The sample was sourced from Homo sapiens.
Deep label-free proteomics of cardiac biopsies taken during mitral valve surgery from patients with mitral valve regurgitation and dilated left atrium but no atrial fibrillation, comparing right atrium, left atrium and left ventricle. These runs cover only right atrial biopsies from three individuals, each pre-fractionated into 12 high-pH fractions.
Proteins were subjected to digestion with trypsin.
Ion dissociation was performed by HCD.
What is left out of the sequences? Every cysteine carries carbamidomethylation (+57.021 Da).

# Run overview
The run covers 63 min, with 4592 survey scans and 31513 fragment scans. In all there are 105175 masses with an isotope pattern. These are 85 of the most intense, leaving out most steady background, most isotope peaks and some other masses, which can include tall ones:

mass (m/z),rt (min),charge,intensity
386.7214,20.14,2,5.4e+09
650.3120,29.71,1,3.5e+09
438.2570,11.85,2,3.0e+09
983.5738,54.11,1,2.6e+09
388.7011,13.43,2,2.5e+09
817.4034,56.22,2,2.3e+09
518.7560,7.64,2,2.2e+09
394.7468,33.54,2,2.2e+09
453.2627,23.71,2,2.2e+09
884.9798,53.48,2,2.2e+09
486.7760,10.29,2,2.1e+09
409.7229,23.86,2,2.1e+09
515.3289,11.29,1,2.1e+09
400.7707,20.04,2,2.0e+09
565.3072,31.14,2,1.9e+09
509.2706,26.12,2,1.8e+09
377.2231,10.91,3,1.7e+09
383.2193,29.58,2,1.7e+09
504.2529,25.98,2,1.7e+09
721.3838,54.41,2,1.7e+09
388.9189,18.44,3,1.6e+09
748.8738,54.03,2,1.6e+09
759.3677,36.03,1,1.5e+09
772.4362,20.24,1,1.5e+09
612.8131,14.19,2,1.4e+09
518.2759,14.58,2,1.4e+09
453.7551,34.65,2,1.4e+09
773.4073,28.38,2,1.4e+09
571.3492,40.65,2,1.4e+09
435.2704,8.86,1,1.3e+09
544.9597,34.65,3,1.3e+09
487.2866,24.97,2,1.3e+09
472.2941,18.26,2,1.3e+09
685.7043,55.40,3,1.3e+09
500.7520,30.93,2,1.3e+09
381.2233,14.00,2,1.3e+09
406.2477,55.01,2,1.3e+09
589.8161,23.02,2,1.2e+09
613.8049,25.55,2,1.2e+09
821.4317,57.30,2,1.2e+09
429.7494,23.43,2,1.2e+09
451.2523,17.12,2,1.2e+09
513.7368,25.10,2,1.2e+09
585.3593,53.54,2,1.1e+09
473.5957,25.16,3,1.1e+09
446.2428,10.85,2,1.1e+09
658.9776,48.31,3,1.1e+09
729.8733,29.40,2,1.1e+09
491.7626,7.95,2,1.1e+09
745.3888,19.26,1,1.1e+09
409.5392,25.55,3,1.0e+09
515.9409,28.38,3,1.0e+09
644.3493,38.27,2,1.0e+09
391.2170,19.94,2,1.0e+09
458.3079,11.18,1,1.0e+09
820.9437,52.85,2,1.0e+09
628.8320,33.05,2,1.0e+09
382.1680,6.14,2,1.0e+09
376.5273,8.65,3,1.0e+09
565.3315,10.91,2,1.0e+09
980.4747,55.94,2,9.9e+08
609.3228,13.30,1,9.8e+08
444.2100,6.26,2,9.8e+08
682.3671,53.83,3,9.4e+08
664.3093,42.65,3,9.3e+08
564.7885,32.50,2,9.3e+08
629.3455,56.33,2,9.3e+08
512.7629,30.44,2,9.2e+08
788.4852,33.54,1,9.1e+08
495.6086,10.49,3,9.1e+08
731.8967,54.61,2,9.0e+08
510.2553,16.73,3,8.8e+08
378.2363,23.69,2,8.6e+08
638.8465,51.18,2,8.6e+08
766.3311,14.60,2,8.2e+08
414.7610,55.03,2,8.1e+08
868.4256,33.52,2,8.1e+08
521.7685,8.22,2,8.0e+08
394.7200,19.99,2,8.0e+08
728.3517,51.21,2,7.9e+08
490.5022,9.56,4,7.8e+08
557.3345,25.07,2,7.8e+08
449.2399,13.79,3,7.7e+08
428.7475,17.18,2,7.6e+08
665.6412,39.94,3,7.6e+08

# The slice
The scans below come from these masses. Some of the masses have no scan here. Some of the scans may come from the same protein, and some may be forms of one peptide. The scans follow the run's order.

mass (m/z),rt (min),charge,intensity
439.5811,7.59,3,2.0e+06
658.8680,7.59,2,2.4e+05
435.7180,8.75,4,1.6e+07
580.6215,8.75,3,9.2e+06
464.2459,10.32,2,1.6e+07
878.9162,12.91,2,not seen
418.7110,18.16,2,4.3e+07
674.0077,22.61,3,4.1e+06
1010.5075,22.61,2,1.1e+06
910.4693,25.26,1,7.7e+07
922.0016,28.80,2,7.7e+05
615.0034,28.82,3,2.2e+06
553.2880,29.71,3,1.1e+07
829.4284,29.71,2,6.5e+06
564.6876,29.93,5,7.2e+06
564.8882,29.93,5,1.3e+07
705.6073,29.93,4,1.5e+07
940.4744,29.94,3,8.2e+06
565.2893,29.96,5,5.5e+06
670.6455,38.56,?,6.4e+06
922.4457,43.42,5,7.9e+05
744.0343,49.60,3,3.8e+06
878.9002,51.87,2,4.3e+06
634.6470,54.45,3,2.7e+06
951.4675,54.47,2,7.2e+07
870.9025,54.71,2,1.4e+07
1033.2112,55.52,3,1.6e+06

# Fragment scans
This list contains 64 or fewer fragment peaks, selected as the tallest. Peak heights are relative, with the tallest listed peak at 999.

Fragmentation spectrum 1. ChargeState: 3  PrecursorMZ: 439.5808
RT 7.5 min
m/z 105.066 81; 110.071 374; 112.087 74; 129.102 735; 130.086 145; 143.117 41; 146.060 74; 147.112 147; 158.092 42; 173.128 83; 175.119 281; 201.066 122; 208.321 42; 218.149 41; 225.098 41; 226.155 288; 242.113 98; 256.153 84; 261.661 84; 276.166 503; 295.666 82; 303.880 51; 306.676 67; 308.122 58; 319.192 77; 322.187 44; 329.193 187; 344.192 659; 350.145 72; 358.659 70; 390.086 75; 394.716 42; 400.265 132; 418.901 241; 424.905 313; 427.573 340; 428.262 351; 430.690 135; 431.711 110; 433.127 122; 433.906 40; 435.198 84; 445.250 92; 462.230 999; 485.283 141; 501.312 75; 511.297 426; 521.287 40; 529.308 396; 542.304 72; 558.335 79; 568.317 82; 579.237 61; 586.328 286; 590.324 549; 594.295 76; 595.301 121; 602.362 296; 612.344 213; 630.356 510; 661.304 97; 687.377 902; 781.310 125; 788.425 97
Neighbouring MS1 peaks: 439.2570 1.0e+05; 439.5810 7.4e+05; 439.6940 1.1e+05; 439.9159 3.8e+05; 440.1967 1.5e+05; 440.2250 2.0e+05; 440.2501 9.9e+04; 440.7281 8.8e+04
Labelled peaks: 175.119 = y1 +R, 276.166 = y2 +T, 462.230 = y4 +GE, 590.324 = y5 +K, 295.666 = y5(2+), 687.377 = y6 +P, 344.192 = y6(2+), 788.425 = y7 +T, 394.716 = y7(2+), 329.193 = b3 +RTA, 428.262 = b4 +V, 529.308 = b5 +T, 630.356 = b6 +T, 521.287 = b10(2+), 158.092 = y1-17, 511.297 = b5-18, 256.153 = b5-18(2+), 612.344 = b6-18, 306.676 = b6-18(2+), 400.265 = a4, 501.312 = a5, 602.362 = a6, 433.906 = precursor-17(3+), 226.155 = int PK, 112.087 = R-17 immonium
Likeliest peptide: RTAVTTPKGETR, probability 0.99
Source protein: Active breakpoint cluster region-related protein (ABR, Q12979)

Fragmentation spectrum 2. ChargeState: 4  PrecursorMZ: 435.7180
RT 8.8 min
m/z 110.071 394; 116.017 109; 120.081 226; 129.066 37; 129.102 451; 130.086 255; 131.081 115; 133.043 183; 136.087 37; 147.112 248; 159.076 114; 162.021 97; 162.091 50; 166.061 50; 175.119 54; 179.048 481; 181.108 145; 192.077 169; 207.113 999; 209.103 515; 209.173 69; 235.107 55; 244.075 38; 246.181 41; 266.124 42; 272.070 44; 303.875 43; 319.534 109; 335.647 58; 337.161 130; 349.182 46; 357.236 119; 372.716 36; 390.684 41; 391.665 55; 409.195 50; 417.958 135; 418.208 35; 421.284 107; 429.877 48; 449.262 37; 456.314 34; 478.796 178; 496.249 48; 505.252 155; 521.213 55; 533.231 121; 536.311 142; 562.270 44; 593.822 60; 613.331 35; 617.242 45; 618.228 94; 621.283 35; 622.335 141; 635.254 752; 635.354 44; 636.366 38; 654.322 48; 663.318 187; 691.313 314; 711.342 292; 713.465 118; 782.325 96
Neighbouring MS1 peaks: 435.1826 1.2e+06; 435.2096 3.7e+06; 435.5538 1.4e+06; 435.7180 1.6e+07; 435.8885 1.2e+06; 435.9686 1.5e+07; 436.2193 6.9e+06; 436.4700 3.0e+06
Labelled peaks: 147.112 = y1 +K, 246.181 = y2 +V, 456.314 = y4 +PL, 713.465 = y6 +TR, 357.236 = y6(2+), 421.284 = y7(2+) +K, 478.796 = y8(2+) +D, 319.534 = y8(3+), 536.311 = y9(2+) +D, 593.822 = y10(2+) +D, 622.335 = y11(2+) +G, 417.958 = y14(4+) +HQC, 209.103 = b2 +AH, 337.161 = b3 +Q, 129.102 = y1-18, 130.086 = y1-17, 613.331 = y11-18(2+), 181.108 = a2, 110.071 = H immonium, 133.043 = C(cam) immonium, 418.208 = y14(4+) isotope
Likeliest peptide: AHQCGDDDKTRPLVK, probability 0.99
Source protein: Telomerase RNA component interacting RNase (TRIR, Q9BQ61)

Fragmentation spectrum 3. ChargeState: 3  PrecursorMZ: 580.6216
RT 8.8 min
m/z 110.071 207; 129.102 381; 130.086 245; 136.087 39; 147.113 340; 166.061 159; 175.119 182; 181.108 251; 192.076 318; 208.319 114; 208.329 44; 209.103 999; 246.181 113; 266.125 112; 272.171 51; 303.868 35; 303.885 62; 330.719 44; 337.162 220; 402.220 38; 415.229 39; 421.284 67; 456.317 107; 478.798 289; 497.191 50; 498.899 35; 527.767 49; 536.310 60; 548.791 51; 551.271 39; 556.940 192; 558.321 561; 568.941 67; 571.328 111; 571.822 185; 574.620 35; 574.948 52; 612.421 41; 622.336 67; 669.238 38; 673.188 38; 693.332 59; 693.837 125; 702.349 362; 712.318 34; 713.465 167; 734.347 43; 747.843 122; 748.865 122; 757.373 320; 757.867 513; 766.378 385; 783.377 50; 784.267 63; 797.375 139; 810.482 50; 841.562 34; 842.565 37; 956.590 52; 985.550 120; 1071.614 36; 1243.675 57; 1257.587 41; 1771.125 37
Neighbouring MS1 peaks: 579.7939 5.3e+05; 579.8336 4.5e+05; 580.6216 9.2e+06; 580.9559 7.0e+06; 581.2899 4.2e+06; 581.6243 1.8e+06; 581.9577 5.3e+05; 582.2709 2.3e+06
Same neutral mass as scan 2, at another charge and at about the same time. Recurring here: scan 2's y1, y2, y4, y6, y7(2+), y8(2+), y9(2+) and y11(2+).
Labelled peaks: 147.113 = y1 +K, 246.181 = y2 +V, 456.317 = y4 +PL, 612.421 = y5 +R, 713.465 = y6 +T, 841.562 = y7 +K, 421.284 = y7(2+), 956.590 = y8 +D, 478.798 = y8(2+), 1071.614 = y9 +D, 536.310 = y9(2+), 622.336 = y11(2+) +GD, 702.349 = y12(2+) +C, 766.378 = y13(2+) +Q, 556.940 = y14(3+) +H, 209.103 = b2 +AH, 337.162 = b3 +Q, 497.191 = b4 +C, 669.238 = b6 +GD, 784.267 = b7 +D, 747.843 = b13(2+), 797.375 = b14(2+) +V, 129.102 = y1-18, 130.086 = y1-17, 693.837 = y12-17(2+), 757.373 = y13-18(2+), 757.867 = y13-17(2+), 181.108 = a2, 574.620 = precursor-18(3+), 574.948 = precursor-17(3+), 266.125 = int HQ, 110.071 = H immonium, 842.565 = y7 isotope
Likeliest peptide: AHQCGDDDKTRPLVK, probability 0.99
Source protein: Telomerase RNA component interacting RNase (TRIR, Q9BQ61)

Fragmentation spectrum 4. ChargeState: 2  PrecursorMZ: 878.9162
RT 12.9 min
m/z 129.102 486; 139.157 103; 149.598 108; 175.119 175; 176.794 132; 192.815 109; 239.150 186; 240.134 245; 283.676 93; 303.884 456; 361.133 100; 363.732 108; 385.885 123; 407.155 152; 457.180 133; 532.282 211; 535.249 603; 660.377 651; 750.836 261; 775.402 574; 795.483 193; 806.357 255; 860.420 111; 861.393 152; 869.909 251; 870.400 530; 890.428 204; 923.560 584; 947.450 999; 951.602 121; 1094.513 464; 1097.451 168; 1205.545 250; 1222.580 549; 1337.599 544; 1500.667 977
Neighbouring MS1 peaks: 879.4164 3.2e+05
Labelled peaks: 175.119 = y1 +R, 532.282 = y5, 660.377 = y6 +K, 775.402 = y7 +D, 890.428 = y8 +D, 947.450 = y9 +G, 1094.513 = y10 +F, 1222.580 = y11 +Q, 1337.599 = y12 +D, 1500.667 = y13 +Y, 750.836 = y13(2+), 535.249 = b4, 1097.451 = b9, 1205.545 = y11-17, 806.357 = y14-17(2+), 239.150 = b2-18, 240.134 = b2-17, 869.909 = precursor-18(2+), 870.400 = precursor-17(2+), 407.155 = int QYD
Likeliest peptide: KQYDQFGDDKSQAAR, probability 0.99
Source protein: DnaJ homolog subfamily B member 12 (DNAJB12, Q9NXW2)

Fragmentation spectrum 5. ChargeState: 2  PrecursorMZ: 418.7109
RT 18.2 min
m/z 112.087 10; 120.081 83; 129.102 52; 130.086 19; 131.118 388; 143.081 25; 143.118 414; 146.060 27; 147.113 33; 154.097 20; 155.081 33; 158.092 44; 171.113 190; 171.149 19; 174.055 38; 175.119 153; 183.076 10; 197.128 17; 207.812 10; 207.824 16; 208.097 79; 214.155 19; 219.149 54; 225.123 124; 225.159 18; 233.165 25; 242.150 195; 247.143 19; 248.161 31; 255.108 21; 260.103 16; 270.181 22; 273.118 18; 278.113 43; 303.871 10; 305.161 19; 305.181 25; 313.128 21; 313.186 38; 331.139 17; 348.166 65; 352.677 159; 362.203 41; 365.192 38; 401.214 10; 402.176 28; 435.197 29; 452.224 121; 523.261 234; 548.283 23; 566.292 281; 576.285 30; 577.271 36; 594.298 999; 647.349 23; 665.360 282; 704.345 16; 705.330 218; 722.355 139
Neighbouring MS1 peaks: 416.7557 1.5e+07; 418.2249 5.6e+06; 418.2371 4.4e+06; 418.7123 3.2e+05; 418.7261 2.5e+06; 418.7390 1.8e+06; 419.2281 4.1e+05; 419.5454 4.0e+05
Labelled peaks: nothing assigned
Likeliest peptide: no reliable match

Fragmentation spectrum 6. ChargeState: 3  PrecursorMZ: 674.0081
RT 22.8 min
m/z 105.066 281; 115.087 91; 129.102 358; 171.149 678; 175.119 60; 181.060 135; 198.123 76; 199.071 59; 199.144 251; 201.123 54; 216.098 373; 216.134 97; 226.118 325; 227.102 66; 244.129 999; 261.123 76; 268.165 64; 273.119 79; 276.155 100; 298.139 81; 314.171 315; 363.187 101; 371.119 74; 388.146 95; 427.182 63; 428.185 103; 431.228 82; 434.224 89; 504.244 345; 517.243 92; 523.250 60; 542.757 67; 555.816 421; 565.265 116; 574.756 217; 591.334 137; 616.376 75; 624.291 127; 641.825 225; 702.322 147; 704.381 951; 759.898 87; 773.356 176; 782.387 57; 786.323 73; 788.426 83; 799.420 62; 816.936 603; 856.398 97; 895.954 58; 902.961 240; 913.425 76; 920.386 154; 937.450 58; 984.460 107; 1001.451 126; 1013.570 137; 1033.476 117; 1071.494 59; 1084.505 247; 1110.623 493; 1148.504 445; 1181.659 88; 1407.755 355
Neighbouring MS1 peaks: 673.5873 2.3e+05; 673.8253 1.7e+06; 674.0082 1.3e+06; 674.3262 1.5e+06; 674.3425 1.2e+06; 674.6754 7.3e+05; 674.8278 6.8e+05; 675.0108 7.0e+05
Labelled peaks: 175.119 = y1 +R, 616.376 = y5, 788.426 = y7 +GD, 1013.570 = y9 +PK, 1110.623 = y10 +P, 555.816 = y10(2+), 1181.659 = y11 +A, 591.334 = y11(2+), 1407.755 = y13 +PE, 704.381 = y13(2+), 816.936 = y15(2+) +PQ, 902.961 = y17(2+) +GD, 216.098 = b2 +SQ, 273.119 = b3 +G, 388.146 = b4 +D, 759.898 = y14-17(2+), 199.071 = b2-17, 371.119 = b4-17, 298.139 = int PEA, 523.250 = int PQPEA
Likeliest peptide: SQGDPQPEAPPKGDVQTIR, probability 0.99
Source protein: Xin actin-binding repeat-containing protein 1 (XIRP1, Q702N8)
Likely interfering peptide: VVDLM[+15.9949]AHMASKE (2+, m/z 673.82): 199.144 = b2, 276.155 = y2, 314.171 = b3, 363.187 = y3, 434.224 = y4, 565.265 = y5, 702.322 = y6, 773.356 = y7, 782.387 = b7, 913.425 = b8, 984.460 = b9, 1033.476 = y9, 1071.494 = b10, 1148.504 = y10

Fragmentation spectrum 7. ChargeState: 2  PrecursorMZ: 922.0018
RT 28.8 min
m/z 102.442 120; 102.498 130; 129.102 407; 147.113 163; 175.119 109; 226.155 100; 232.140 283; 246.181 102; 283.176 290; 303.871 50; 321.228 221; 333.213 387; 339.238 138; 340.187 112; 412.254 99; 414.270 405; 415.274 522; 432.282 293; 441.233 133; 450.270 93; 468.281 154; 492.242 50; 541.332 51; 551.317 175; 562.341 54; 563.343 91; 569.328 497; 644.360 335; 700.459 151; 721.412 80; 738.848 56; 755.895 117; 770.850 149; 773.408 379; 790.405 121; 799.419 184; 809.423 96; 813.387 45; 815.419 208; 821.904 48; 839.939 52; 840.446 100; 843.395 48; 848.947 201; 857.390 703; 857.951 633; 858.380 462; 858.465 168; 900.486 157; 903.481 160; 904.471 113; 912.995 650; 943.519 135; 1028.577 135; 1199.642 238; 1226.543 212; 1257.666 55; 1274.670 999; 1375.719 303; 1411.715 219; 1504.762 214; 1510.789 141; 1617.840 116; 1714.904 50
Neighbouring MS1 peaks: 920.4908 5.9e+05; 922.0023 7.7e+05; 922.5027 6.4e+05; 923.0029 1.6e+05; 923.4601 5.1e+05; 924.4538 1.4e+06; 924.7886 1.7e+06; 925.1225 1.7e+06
Labelled peaks: 147.113 = y1 +K, 246.181 = y2 +V, 333.213 = y3 +S, 432.282 = y4 +V, 644.360 = y6 +PD, 815.419 = y8 +GN, 943.519 = y9 +K, 1274.670 = y12 +PSF, 1375.719 = y13 +T, 1504.762 = y14 +E, 1617.840 = y15 +L, 809.423 = y15(2+), 1714.904 = y16 +P, 857.951 = y16(2+), 226.155 = b2 +KP, 339.238 = b3 +L, 468.281 = b4 +E, 569.328 = b5 +T, 900.486 = b8 +PSF, 1028.577 = b9 +K, 1199.642 = b11 +GN, 1411.715 = b13 +PD, 1510.789 = b14 +V, 755.895 = b14(2+), 799.419 = b15(2+) +S, 848.947 = b16(2+) +V, 129.102 = y1-18, 414.270 = y4-18, 321.228 = b3-18, 450.270 = b4-18, 551.317 = b5-18, 790.405 = b15-18(2+), 839.939 = b16-18(2+), 541.332 = a5, 912.995 = precursor-18(2+), 340.187 = int PLE, 441.233 = int PLET, 840.446 = b16-18(2+) isotope
Likeliest peptide: KPLETPSFKGNPDVSVK, probability 0.99
Source protein: Xin actin-binding repeat-containing protein 1 (XIRP1, Q702N8)

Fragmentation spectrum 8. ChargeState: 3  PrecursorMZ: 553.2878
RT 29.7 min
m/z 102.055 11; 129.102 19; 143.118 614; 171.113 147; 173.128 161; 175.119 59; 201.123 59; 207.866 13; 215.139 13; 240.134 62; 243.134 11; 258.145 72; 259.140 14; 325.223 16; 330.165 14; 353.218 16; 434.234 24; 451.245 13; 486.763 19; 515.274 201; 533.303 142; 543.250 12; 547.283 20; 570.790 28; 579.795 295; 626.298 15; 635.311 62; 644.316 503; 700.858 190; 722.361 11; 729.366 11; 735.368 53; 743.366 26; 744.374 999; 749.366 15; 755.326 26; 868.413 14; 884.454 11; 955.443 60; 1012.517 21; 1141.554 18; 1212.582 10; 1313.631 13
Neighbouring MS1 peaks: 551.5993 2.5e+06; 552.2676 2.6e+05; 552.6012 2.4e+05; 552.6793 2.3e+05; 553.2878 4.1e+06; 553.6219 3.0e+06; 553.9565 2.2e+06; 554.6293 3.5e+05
Labelled peaks: 175.119 = y1 +R, 434.234 = y4 +SAT, 533.303 = y5 +V, 451.245 = y8(2+) +RPD, 486.763 = y9(2+) +A, 515.274 = y10(2+) +G, 579.795 = y11(2+) +E, 644.316 = y12(2+) +E, 700.858 = y13(2+) +L, 744.374 = y14(2+) +S, 171.113 = b2 +GI, 258.145 = b3 +S, 259.140 = y2-17, 884.454 = y8-17, 1012.517 = y10-17, 1141.554 = y11-17, 570.790 = y11-18(2+), 635.311 = y12-18(2+), 735.368 = y14-18(2+), 240.134 = b3-18, 353.218 = b4-18, 143.118 = a2, 547.283 = precursor-18(3+), 173.128 = int IS-28, 201.123 = int IS, 215.139 = int LE-28, 243.134 = int LE, 330.165 = int SLE, 102.055 = E immonium
Likeliest peptide: GISLEEGARPDVSATR, probability 0.99
Source protein: Xin actin-binding repeat-containing protein 1 (XIRP1, Q702N8)

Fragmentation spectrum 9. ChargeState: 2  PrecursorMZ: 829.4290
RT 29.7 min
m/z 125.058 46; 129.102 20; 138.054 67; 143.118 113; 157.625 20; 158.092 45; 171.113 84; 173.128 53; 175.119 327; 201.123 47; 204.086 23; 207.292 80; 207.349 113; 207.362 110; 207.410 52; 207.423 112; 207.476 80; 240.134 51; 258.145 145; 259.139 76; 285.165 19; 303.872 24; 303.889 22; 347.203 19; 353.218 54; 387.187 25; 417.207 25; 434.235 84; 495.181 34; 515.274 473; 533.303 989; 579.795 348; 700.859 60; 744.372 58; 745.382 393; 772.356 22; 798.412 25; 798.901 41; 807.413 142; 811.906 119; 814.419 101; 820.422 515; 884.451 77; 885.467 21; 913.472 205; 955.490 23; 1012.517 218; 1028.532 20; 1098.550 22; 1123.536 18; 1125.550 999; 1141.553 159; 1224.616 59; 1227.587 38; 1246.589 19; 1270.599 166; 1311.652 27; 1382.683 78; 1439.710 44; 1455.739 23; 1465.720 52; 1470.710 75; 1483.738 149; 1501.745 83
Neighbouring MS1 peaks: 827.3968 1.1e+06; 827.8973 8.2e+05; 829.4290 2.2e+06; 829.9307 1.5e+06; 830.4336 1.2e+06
Same neutral mass as scan 8, in a different charge state and at about the same time. Shared peaks include scan 8's b3, y1, y4, y5, y10(2+), y11(2+), y13(2+) and y14(2+).
Labelled peaks: 175.119 = y1 +R, 347.203 = y3 +AT, 434.235 = y4 +S, 533.303 = y5 +V, 745.382 = y7 +PD, 515.274 = y10(2+) +GAR, 579.795 = y11(2+) +E, 700.859 = y13(2+) +LE, 744.372 = y14(2+) +S, 171.113 = b2 +GI, 258.145 = b3 +S, 913.472 = b9, 1125.550 = b11 +PD, 1224.616 = b12 +V, 1311.652 = b13 +S, 1382.683 = b14 +A, 1483.738 = b15 +T, 158.092 = y1-17, 259.139 = y2-17, 417.207 = y4-17, 884.451 = y8-17, 955.490 = y9-17, 1012.517 = y10-17, 1141.553 = y11-17, 1270.599 = y12-17, 1470.710 = y14-17, 240.134 = b3-18, 353.218 = b4-18, 1465.720 = b15-18, 143.118 = a2, 1455.739 = a15, 820.422 = precursor-18(2+), 173.128 = int IS-28, 201.123 = int IS, 285.165 = int GAR
Likeliest peptide: GISLEEGARPDVSATR, probability 0.99
Source protein: Xin actin-binding repeat-containing protein 1 (XIRP1, Q702N8)

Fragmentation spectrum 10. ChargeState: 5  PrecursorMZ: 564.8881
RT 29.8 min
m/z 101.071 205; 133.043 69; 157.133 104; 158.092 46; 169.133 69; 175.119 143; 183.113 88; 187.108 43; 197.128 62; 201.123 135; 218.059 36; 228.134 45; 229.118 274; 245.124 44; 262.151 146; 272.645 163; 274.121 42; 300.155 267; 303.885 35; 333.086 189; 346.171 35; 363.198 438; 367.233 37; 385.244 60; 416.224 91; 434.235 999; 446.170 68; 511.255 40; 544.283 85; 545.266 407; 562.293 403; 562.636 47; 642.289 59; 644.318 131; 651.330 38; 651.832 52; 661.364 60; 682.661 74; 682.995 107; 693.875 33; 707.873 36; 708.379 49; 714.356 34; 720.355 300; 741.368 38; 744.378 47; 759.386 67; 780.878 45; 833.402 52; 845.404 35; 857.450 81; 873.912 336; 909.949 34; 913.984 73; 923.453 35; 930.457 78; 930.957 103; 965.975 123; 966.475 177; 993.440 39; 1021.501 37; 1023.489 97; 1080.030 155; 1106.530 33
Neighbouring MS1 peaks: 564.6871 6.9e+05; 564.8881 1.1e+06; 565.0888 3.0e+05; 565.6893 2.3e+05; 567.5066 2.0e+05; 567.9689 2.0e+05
Labelled peaks: 175.119 = y1 +R, 262.151 = y2 +S, 363.198 = y3 +T, 434.235 = y4 +A, 562.293 = y5 +Q, 661.364 = y6 +V, 833.402 = y8 +GD, 993.440 = y9 +C, 1106.530 = y10 +L, 651.832 = y12(2+) +PV, 544.283 = y15(3+) +AKE, 229.118 = b2 +LD, 300.155 = b3 +A, 1021.501 = b9, 511.255 = b9(2+), 759.386 = b14(2+), 857.450 = b16(2+) +PV, 913.984 = b17(2+) +L, 1080.030 = b20(2+) +CGD, 720.355 = b20(3+), 158.092 = y1-17, 245.124 = y2-17, 346.171 = y3-17, 416.224 = y4-18, 545.266 = y5-17, 272.645 = y5-18(2+), 201.123 = a2, 169.133 = int PV-28, 197.128 = int PV, 218.059 = int CG, 228.134 = int VQ, 274.121 = int LC, 333.086 = int CGD, 446.170 = int LCGD, 642.289 = int PVLCGD, 101.071 = Q immonium, 133.043 = C(cam) immonium
Likeliest peptide: LDAIGEHERPAAKEPVLCGDVQATSR via the M+1 peak, probability 0.99
Source protein: Xin actin-binding repeat-containing protein 1 (XIRP1, Q702N8)

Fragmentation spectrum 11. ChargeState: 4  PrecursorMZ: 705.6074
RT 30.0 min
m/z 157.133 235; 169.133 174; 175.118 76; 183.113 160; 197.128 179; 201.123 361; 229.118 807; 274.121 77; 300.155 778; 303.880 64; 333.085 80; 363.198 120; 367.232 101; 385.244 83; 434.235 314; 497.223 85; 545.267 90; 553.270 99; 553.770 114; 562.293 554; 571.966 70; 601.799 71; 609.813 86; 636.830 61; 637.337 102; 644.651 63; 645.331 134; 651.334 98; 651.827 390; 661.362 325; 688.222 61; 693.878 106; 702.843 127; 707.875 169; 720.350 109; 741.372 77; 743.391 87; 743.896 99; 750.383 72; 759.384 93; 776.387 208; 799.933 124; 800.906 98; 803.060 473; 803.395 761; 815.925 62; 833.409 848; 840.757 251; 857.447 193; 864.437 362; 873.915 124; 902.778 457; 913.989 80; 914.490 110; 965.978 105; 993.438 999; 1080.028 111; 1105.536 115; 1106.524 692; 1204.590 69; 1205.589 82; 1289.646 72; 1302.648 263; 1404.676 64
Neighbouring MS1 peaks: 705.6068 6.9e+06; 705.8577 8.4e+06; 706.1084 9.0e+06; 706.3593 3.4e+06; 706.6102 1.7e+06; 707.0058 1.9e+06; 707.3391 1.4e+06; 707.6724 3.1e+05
Labelled peaks: 175.118 = y1 +R, 363.198 = y3 +TS, 434.235 = y4 +A, 562.293 = y5 +Q, 661.362 = y6 +V, 776.387 = y7 +D, 833.409 = y8 +G, 993.438 = y9 +C, 497.223 = y9(2+), 1106.524 = y10 +L, 553.770 = y10(2+), 1205.589 = y11 +V, 1302.648 = y12 +P, 651.827 = y12(2+), 803.060 = y22(3+), 840.757 = y23(3+) +I, 864.437 = y24(3+) +A, 902.778 = y25(3+) +D, 229.118 = b2 +LD, 300.155 = b3 +A, 759.384 = b14(2+), 857.447 = b16(2+) +PV, 571.966 = b16(3+), 913.989 = b17(2+) +L, 1080.028 = b20(2+) +CGD, 720.350 = b20(3+), 545.267 = y5-17, 750.383 = b14-18(2+), 201.123 = a2, 169.133 = int PV-28, 197.128 = int PV, 274.121 = int LC, 333.085 = int CGD, 803.395 = y22(3+) isotope, 914.490 = b17(2+) isotope
Likeliest peptide: LDAIGEHERPAAKEPVLCGDVQATSR, probability 0.99
Source protein: Xin actin-binding repeat-containing protein 1 (XIRP1, Q702N8)

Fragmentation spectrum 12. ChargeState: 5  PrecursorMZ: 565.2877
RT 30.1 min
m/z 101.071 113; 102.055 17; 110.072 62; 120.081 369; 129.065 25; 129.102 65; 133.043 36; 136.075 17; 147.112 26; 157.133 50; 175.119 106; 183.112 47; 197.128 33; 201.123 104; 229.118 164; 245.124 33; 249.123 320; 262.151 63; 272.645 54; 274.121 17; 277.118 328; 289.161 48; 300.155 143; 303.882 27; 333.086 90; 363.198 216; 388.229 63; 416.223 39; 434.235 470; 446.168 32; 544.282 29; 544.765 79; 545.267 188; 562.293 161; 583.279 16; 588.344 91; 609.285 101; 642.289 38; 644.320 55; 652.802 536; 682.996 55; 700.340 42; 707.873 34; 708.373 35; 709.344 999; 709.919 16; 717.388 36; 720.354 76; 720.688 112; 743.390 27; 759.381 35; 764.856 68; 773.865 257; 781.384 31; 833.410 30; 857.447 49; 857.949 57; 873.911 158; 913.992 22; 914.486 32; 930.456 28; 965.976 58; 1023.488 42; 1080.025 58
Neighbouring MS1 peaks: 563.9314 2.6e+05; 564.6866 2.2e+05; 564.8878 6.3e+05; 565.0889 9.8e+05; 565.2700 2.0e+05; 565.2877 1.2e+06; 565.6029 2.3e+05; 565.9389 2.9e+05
Labelled peaks: 175.119 = y1 +R, 262.151 = y2 +S, 363.198 = y3 +T, 434.235 = y4 +A, 562.293 = y5 +Q, 833.410 = y8 +GDV, 544.282 = y15(3+), 229.118 = b2 +LD, 300.155 = b3 +A, 759.381 = b14(2+), 857.447 = b16(2+) +PV, 913.992 = b17(2+) +L, 1080.025 = b20(2+) +CGD, 720.354 = b20(3+), 245.124 = y2-17, 416.223 = y4-18, 545.267 = y5-17, 272.645 = y5-18(2+), 544.765 = y10-18(2+), 201.123 = a2, 333.086 = int CGD, 446.168 = int LCGD, 642.289 = int PVLCGD, 101.071 = Q immonium, 102.055 = E immonium, 110.072 = H immonium, 133.043 = C(cam) immonium, 720.688 = b20(3+) isotope, 857.949 = b16(2+) isotope, 914.486 = b17(2+) isotope
Likeliest peptide: LDAIGEHERPAAKEPVLCGDVQATSR via the M+3 peak, probability 0.99
Source protein: Xin actin-binding repeat-containing protein 1 (XIRP1, Q702N8)

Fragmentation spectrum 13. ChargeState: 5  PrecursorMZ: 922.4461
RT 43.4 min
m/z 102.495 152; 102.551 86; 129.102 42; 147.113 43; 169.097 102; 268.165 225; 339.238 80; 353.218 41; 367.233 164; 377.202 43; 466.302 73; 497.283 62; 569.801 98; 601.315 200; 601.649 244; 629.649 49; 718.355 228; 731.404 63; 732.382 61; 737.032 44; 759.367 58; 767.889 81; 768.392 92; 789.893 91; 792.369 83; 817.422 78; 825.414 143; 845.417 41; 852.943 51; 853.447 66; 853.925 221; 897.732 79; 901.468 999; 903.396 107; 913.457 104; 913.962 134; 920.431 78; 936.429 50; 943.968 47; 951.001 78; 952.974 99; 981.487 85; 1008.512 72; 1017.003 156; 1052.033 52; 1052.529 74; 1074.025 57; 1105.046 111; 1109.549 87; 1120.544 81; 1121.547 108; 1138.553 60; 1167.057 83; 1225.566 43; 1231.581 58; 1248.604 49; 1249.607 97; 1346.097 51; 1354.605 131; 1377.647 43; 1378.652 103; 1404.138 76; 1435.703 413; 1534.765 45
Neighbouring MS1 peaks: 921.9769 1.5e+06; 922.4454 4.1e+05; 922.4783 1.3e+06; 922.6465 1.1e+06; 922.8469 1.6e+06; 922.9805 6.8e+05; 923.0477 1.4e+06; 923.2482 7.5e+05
Labelled peaks: 147.113 = y1 +K, 853.447 = y8, 952.974 = y16(2+), 792.369 = y20(3+), 1121.547 = y29(3+), 817.422 = b7, 901.468 = b16(2+), 1008.512 = b18(2+) +DV, 1052.033 = b19(2+) +S, 129.102 = y1-18, 943.968 = y16-18(2+), 1052.529 = b19(2+) isotope
Likeliest peptide: DTLMISRTPEVTCVVVDVSQEDPEVQFNWYVDGVEVHNAK via the M+3 peak, probability 0.55
Source protein: Immunoglobulin heavy constant gamma 4 (IGHG4, P01861), if the peptide is right

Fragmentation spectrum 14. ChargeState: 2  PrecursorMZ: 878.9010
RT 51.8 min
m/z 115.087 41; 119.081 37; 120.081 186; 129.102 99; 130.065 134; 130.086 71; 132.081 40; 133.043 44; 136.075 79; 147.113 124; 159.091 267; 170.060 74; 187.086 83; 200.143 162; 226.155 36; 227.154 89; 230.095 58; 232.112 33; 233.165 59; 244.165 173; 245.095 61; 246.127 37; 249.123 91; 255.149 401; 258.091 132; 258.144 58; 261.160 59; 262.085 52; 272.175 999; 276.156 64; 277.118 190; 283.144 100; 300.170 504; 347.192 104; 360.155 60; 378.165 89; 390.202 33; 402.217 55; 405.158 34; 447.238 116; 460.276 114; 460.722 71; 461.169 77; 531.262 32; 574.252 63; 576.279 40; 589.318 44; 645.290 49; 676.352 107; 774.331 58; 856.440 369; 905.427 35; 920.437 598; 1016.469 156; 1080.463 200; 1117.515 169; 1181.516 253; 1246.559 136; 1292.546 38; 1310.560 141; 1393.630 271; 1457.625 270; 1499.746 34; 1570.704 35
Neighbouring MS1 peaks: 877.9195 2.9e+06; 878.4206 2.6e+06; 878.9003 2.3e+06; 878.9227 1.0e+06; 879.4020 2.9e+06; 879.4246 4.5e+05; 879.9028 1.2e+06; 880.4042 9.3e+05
Labelled peaks: 147.113 = y1 +K, 276.156 = y2 +E, 347.192 = y3 +A, 460.276 = y4 +L, 589.318 = y5 +E, 676.352 = y6 +S, 920.437 = y8 +PM[+15.9949], 460.722 = y8(2+), 1080.463 = y9 +C, 1181.516 = y10 +T, 1310.560 = y11 +E, 1457.625 = y12 +F, 1570.704 = y13 +L, 300.170 = b2 +WL, 447.238 = b3 +F, 576.279 = b4 +E, 129.102 = y1-18, 130.086 = y1-17, 258.144 = y2-18, 856.440 = y8-64, 1016.469 = y9-64, 1117.515 = y10-64, 1246.559 = y11-64, 1292.546 = y11-18, 1393.630 = y12-64, 272.175 = a2, 230.095 = int CP-28, 233.165 = int LF-28, 245.095 = int PM[+15.9949], 249.123 = int FE-28, 258.091 = int CP, 261.160 = int LF, 262.085 = int TC, 277.118 = int FE, 360.155 = int FET-18, 378.165 = int FET, 390.202 = int LFE, 461.169 = int PM[+15.9949]SE, 574.252 = int PM[+15.9949]SEL, 645.290 = int PM[+15.9949]SELA, 120.081 = F immonium, 133.043 = C(cam) immonium, 159.091 = W immonium
Likeliest peptide: WLFETCPM[+15.9949]SELAEK, probability 0.99
Source protein: Xin actin-binding repeat-containing protein 1 (XIRP1, Q702N8)

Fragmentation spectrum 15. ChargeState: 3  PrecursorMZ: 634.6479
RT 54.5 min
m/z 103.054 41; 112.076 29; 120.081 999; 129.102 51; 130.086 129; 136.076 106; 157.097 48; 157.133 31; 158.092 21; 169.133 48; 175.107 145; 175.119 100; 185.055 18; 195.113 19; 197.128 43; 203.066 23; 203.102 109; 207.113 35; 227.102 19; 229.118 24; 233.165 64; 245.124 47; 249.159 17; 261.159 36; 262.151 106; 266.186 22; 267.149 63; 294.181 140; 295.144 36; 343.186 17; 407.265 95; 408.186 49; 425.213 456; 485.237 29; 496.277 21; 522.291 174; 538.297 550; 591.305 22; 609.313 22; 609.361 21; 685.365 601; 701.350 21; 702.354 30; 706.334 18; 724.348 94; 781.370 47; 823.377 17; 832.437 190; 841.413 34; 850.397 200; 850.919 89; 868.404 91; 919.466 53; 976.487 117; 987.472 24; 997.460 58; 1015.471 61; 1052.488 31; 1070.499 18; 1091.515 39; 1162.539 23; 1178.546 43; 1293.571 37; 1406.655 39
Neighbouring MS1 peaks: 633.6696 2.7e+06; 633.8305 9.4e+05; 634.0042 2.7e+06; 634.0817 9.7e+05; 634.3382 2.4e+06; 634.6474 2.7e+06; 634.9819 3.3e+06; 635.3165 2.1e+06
Labelled peaks: 175.119 = y1 +R, 262.151 = y2 +S, 425.213 = y3 +Y, 538.297 = y4 +L, 685.365 = y5 +F, 343.186 = y5(2+), 832.437 = y6 +F, 919.466 = y7 +S, 976.487 = y8 +G, 1091.515 = y9 +D, 1178.546 = y10 +S, 1293.571 = y11 +D, 1406.655 = y12 +L, 203.102 = b2 +TT, 496.277 = b5 +PPV, 609.361 = b6 +L, 1070.499 = b11, 158.092 = y1-17, 245.124 = y2-17, 408.186 = y3-17, 841.413 = y15-18(2+), 1052.488 = b11-18, 175.107 = a2, 169.133 = int PV-28, 185.055 = int DS-18, 195.113 = int PP, 197.128 = int PV, 203.066 = int DS, 229.118 = int LD, 233.165 = int FL-28, 261.159 = int FL, 267.149 = int FF-28, 294.181 = int PPV, 295.144 = int FF, 407.265 = int PPVL, 522.291 = int PPVLD, 120.081 = F immonium, 136.076 = Y immonium
Likeliest peptide: TTPPVLDSDGSFFLYSR, probability 0.99
Source protein: Immunoglobulin heavy constant gamma 4 (IGHG4, P01861)

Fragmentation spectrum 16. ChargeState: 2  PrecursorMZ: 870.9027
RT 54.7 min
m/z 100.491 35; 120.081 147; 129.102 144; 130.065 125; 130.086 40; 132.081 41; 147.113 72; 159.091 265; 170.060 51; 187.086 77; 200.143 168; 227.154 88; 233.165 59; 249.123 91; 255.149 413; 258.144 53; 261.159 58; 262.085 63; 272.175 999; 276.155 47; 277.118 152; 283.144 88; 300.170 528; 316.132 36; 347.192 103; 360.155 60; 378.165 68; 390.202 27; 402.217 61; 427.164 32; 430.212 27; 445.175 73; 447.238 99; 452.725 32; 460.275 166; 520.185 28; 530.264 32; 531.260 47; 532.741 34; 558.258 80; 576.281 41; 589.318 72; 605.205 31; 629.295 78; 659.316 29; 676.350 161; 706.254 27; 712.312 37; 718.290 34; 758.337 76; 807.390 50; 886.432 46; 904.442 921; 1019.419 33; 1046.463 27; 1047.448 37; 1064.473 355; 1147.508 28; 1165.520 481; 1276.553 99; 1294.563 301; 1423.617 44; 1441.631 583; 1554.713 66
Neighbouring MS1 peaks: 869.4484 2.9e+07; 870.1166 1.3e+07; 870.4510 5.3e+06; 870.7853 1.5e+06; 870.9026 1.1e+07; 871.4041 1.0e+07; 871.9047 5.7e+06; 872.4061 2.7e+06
Compared with scan 14, the neutral mass is about 16.00 Da lighter. Shared peaks include that scan's b3, b4, y1, y2, y3, y4, y5 and y6. Moved by the same mass, divided by the ion's charge: that scan's y8 to 904.442, y8(2+) to 452.725, y9 to 1064.473, y10 to 1165.520, y11 to 1294.563.
Labelled peaks: 147.113 = y1 +K, 276.155 = y2 +E, 347.192 = y3 +A, 460.275 = y4 +L, 589.318 = y5 +E, 676.350 = y6 +S, 807.390 = y7 +M, 904.442 = y8 +P, 452.725 = y8(2+), 1064.473 = y9 +C, 532.741 = y9(2+), 1165.520 = y10 +T, 1294.563 = y11 +E, 1441.631 = y12 +F, 1554.713 = y13 +L, 300.170 = b2 +WL, 447.238 = b3 +F, 576.281 = b4 +E, 129.102 = y1-18, 130.086 = y1-17, 258.144 = y2-18, 886.432 = y8-18, 1046.463 = y9-18, 1147.508 = y10-18, 1276.553 = y11-18, 1423.617 = y12-18, 712.312 = y12-18(2+), 659.316 = b5-18, 1047.448 = b8-18, 272.175 = a2, 233.165 = int LF-28, 249.123 = int FE-28, 261.159 = int LF, 262.085 = int TC, 277.118 = int FE, 316.132 = int PMS, 360.155 = int FET-18, 378.165 = int FET, 390.202 = int LFE, 445.175 = int PMSE, 558.258 = int PMSEL, 629.295 = int PMSELA, 120.081 = F immonium, 159.091 = W immonium
Likeliest peptide: WLFETCPMSELAEK, probability 0.99
Source protein: Xin actin-binding repeat-containing protein 1 (XIRP1, Q702N8)

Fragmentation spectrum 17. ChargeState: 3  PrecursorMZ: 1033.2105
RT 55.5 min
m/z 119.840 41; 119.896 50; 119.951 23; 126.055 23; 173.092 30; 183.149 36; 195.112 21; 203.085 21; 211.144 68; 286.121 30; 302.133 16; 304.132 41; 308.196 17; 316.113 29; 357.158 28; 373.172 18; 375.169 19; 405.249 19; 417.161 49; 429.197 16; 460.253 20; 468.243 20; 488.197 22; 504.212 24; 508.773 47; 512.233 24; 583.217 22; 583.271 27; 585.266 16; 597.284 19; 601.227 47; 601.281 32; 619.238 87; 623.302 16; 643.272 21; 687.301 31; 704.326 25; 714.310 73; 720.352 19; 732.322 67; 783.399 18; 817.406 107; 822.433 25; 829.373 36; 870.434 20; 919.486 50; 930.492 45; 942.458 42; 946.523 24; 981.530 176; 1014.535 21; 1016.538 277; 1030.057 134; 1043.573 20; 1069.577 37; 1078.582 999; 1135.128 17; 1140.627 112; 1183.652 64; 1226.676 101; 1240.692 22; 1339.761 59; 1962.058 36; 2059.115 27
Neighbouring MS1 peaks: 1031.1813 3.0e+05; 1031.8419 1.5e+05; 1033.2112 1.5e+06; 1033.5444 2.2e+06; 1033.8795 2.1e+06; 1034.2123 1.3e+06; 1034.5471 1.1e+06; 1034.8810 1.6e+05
Labelled peaks: 468.243 = y4, 597.284 = y5 +E, 822.433 = y7 +PK, 919.486 = y8 +P, 1016.538 = y9 +P, 508.773 = y9(2+), 1226.676 = y11 +PL, 1339.761 = y12 +L, 1962.058 = y18, 981.530 = y18(2+), 2059.115 = y19 +P, 1030.057 = y19(2+), 1078.582 = y20(2+) +P, 1135.128 = y21(2+) +L, 1183.652 = y22(2+) +P, 203.085 = b2 +MA, 304.132 = b3 +T, 375.169 = b4 +A, 504.212 = b5 +E, 619.238 = b6 +D, 732.322 = b7 +L, 829.373 = b8 +P, 942.458 = b9 +L, 1069.577 = y20-18(2+), 286.121 = b3-18, 357.158 = b4-18, 601.227 = b6-18, 714.310 = b7-18, 704.326 = a7, 173.092 = int AT, 183.149 = int LP-28, 195.112 = int PP, 211.144 = int LP, 302.133 = int TAE, 308.196 = int PLP, 316.113 = int AED, 373.172 = int ATAE, 405.249 = int PLPP, 417.161 = int TAED, 429.197 = int AEDL, 460.253 = int PPPPA, 623.302 = int PPALED
Likeliest peptide: MATAEDLPLPPPPALEDLPLPPPKESFSK, probability 0.99
Source protein: Xin actin-binding repeat-containing protein 1 (XIRP1, Q702N8)

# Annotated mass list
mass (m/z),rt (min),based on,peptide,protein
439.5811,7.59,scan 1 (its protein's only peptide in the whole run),RTAVTTPKGETR,ABR (rests on one peptide)
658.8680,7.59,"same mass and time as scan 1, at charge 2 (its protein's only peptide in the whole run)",RTAVTTPKGETR,ABR (rests on one peptide)
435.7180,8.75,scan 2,AHQCGDDDKTRPLVK,TRIR
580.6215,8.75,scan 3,AHQCGDDDKTRPLVK,TRIR
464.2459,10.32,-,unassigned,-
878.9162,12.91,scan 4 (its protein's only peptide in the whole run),KQYDQFGDDKSQAAR,DNAJB12 (rests on one peptide)
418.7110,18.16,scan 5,unassigned,-
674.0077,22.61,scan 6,SQGDPQPEAPPKGDVQTIR,XIRP1
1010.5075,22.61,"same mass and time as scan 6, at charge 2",SQGDPQPEAPPKGDVQTIR,XIRP1
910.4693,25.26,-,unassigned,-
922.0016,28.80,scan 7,KPLETPSFKGNPDVSVK,XIRP1
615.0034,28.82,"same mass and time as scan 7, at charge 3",KPLETPSFKGNPDVSVK,XIRP1
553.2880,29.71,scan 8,GISLEEGARPDVSATR,XIRP1
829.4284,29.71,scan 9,GISLEEGARPDVSATR,XIRP1
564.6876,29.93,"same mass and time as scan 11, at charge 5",LDAIGEHERPAAKEPVLCGDVQATSR,XIRP1
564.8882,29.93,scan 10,LDAIGEHERPAAKEPVLCGDVQATSR via the M+1 peak,XIRP1
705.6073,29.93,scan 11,LDAIGEHERPAAKEPVLCGDVQATSR,XIRP1
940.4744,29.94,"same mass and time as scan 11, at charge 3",LDAIGEHERPAAKEPVLCGDVQATSR,XIRP1
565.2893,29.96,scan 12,LDAIGEHERPAAKEPVLCGDVQATSR via the M+3 peak,XIRP1
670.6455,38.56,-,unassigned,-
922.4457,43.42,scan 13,DTLMISRTPEVTCVVVDVSQEDPEVQFNWYVDGVEVHNAK via the M+3 peak (uncertain),"IGHG4, if the peptide is right"
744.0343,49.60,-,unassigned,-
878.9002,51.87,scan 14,WLFETCPM[+15.9949]SELAEK,XIRP1
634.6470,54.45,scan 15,TTPPVLDSDGSFFLYSR,IGHG4
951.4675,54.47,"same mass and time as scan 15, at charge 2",TTPPVLDSDGSFFLYSR,IGHG4
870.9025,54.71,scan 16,WLFETCPMSELAEK,XIRP1
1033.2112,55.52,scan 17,MATAEDLPLPPPPALEDLPLPPPKESFSK,XIRP1

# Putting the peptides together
- Scans 6, 7, 8, 9, 10, 11, 12, 14, 16 and 17: 6 peptides of Xin actin-binding repeat-containing protein 1 (XIRP1, Q702N8). These scans cover residues 16-44, 103-128, 293-308, 577-609 and 1681-1697 of its 1843 residues.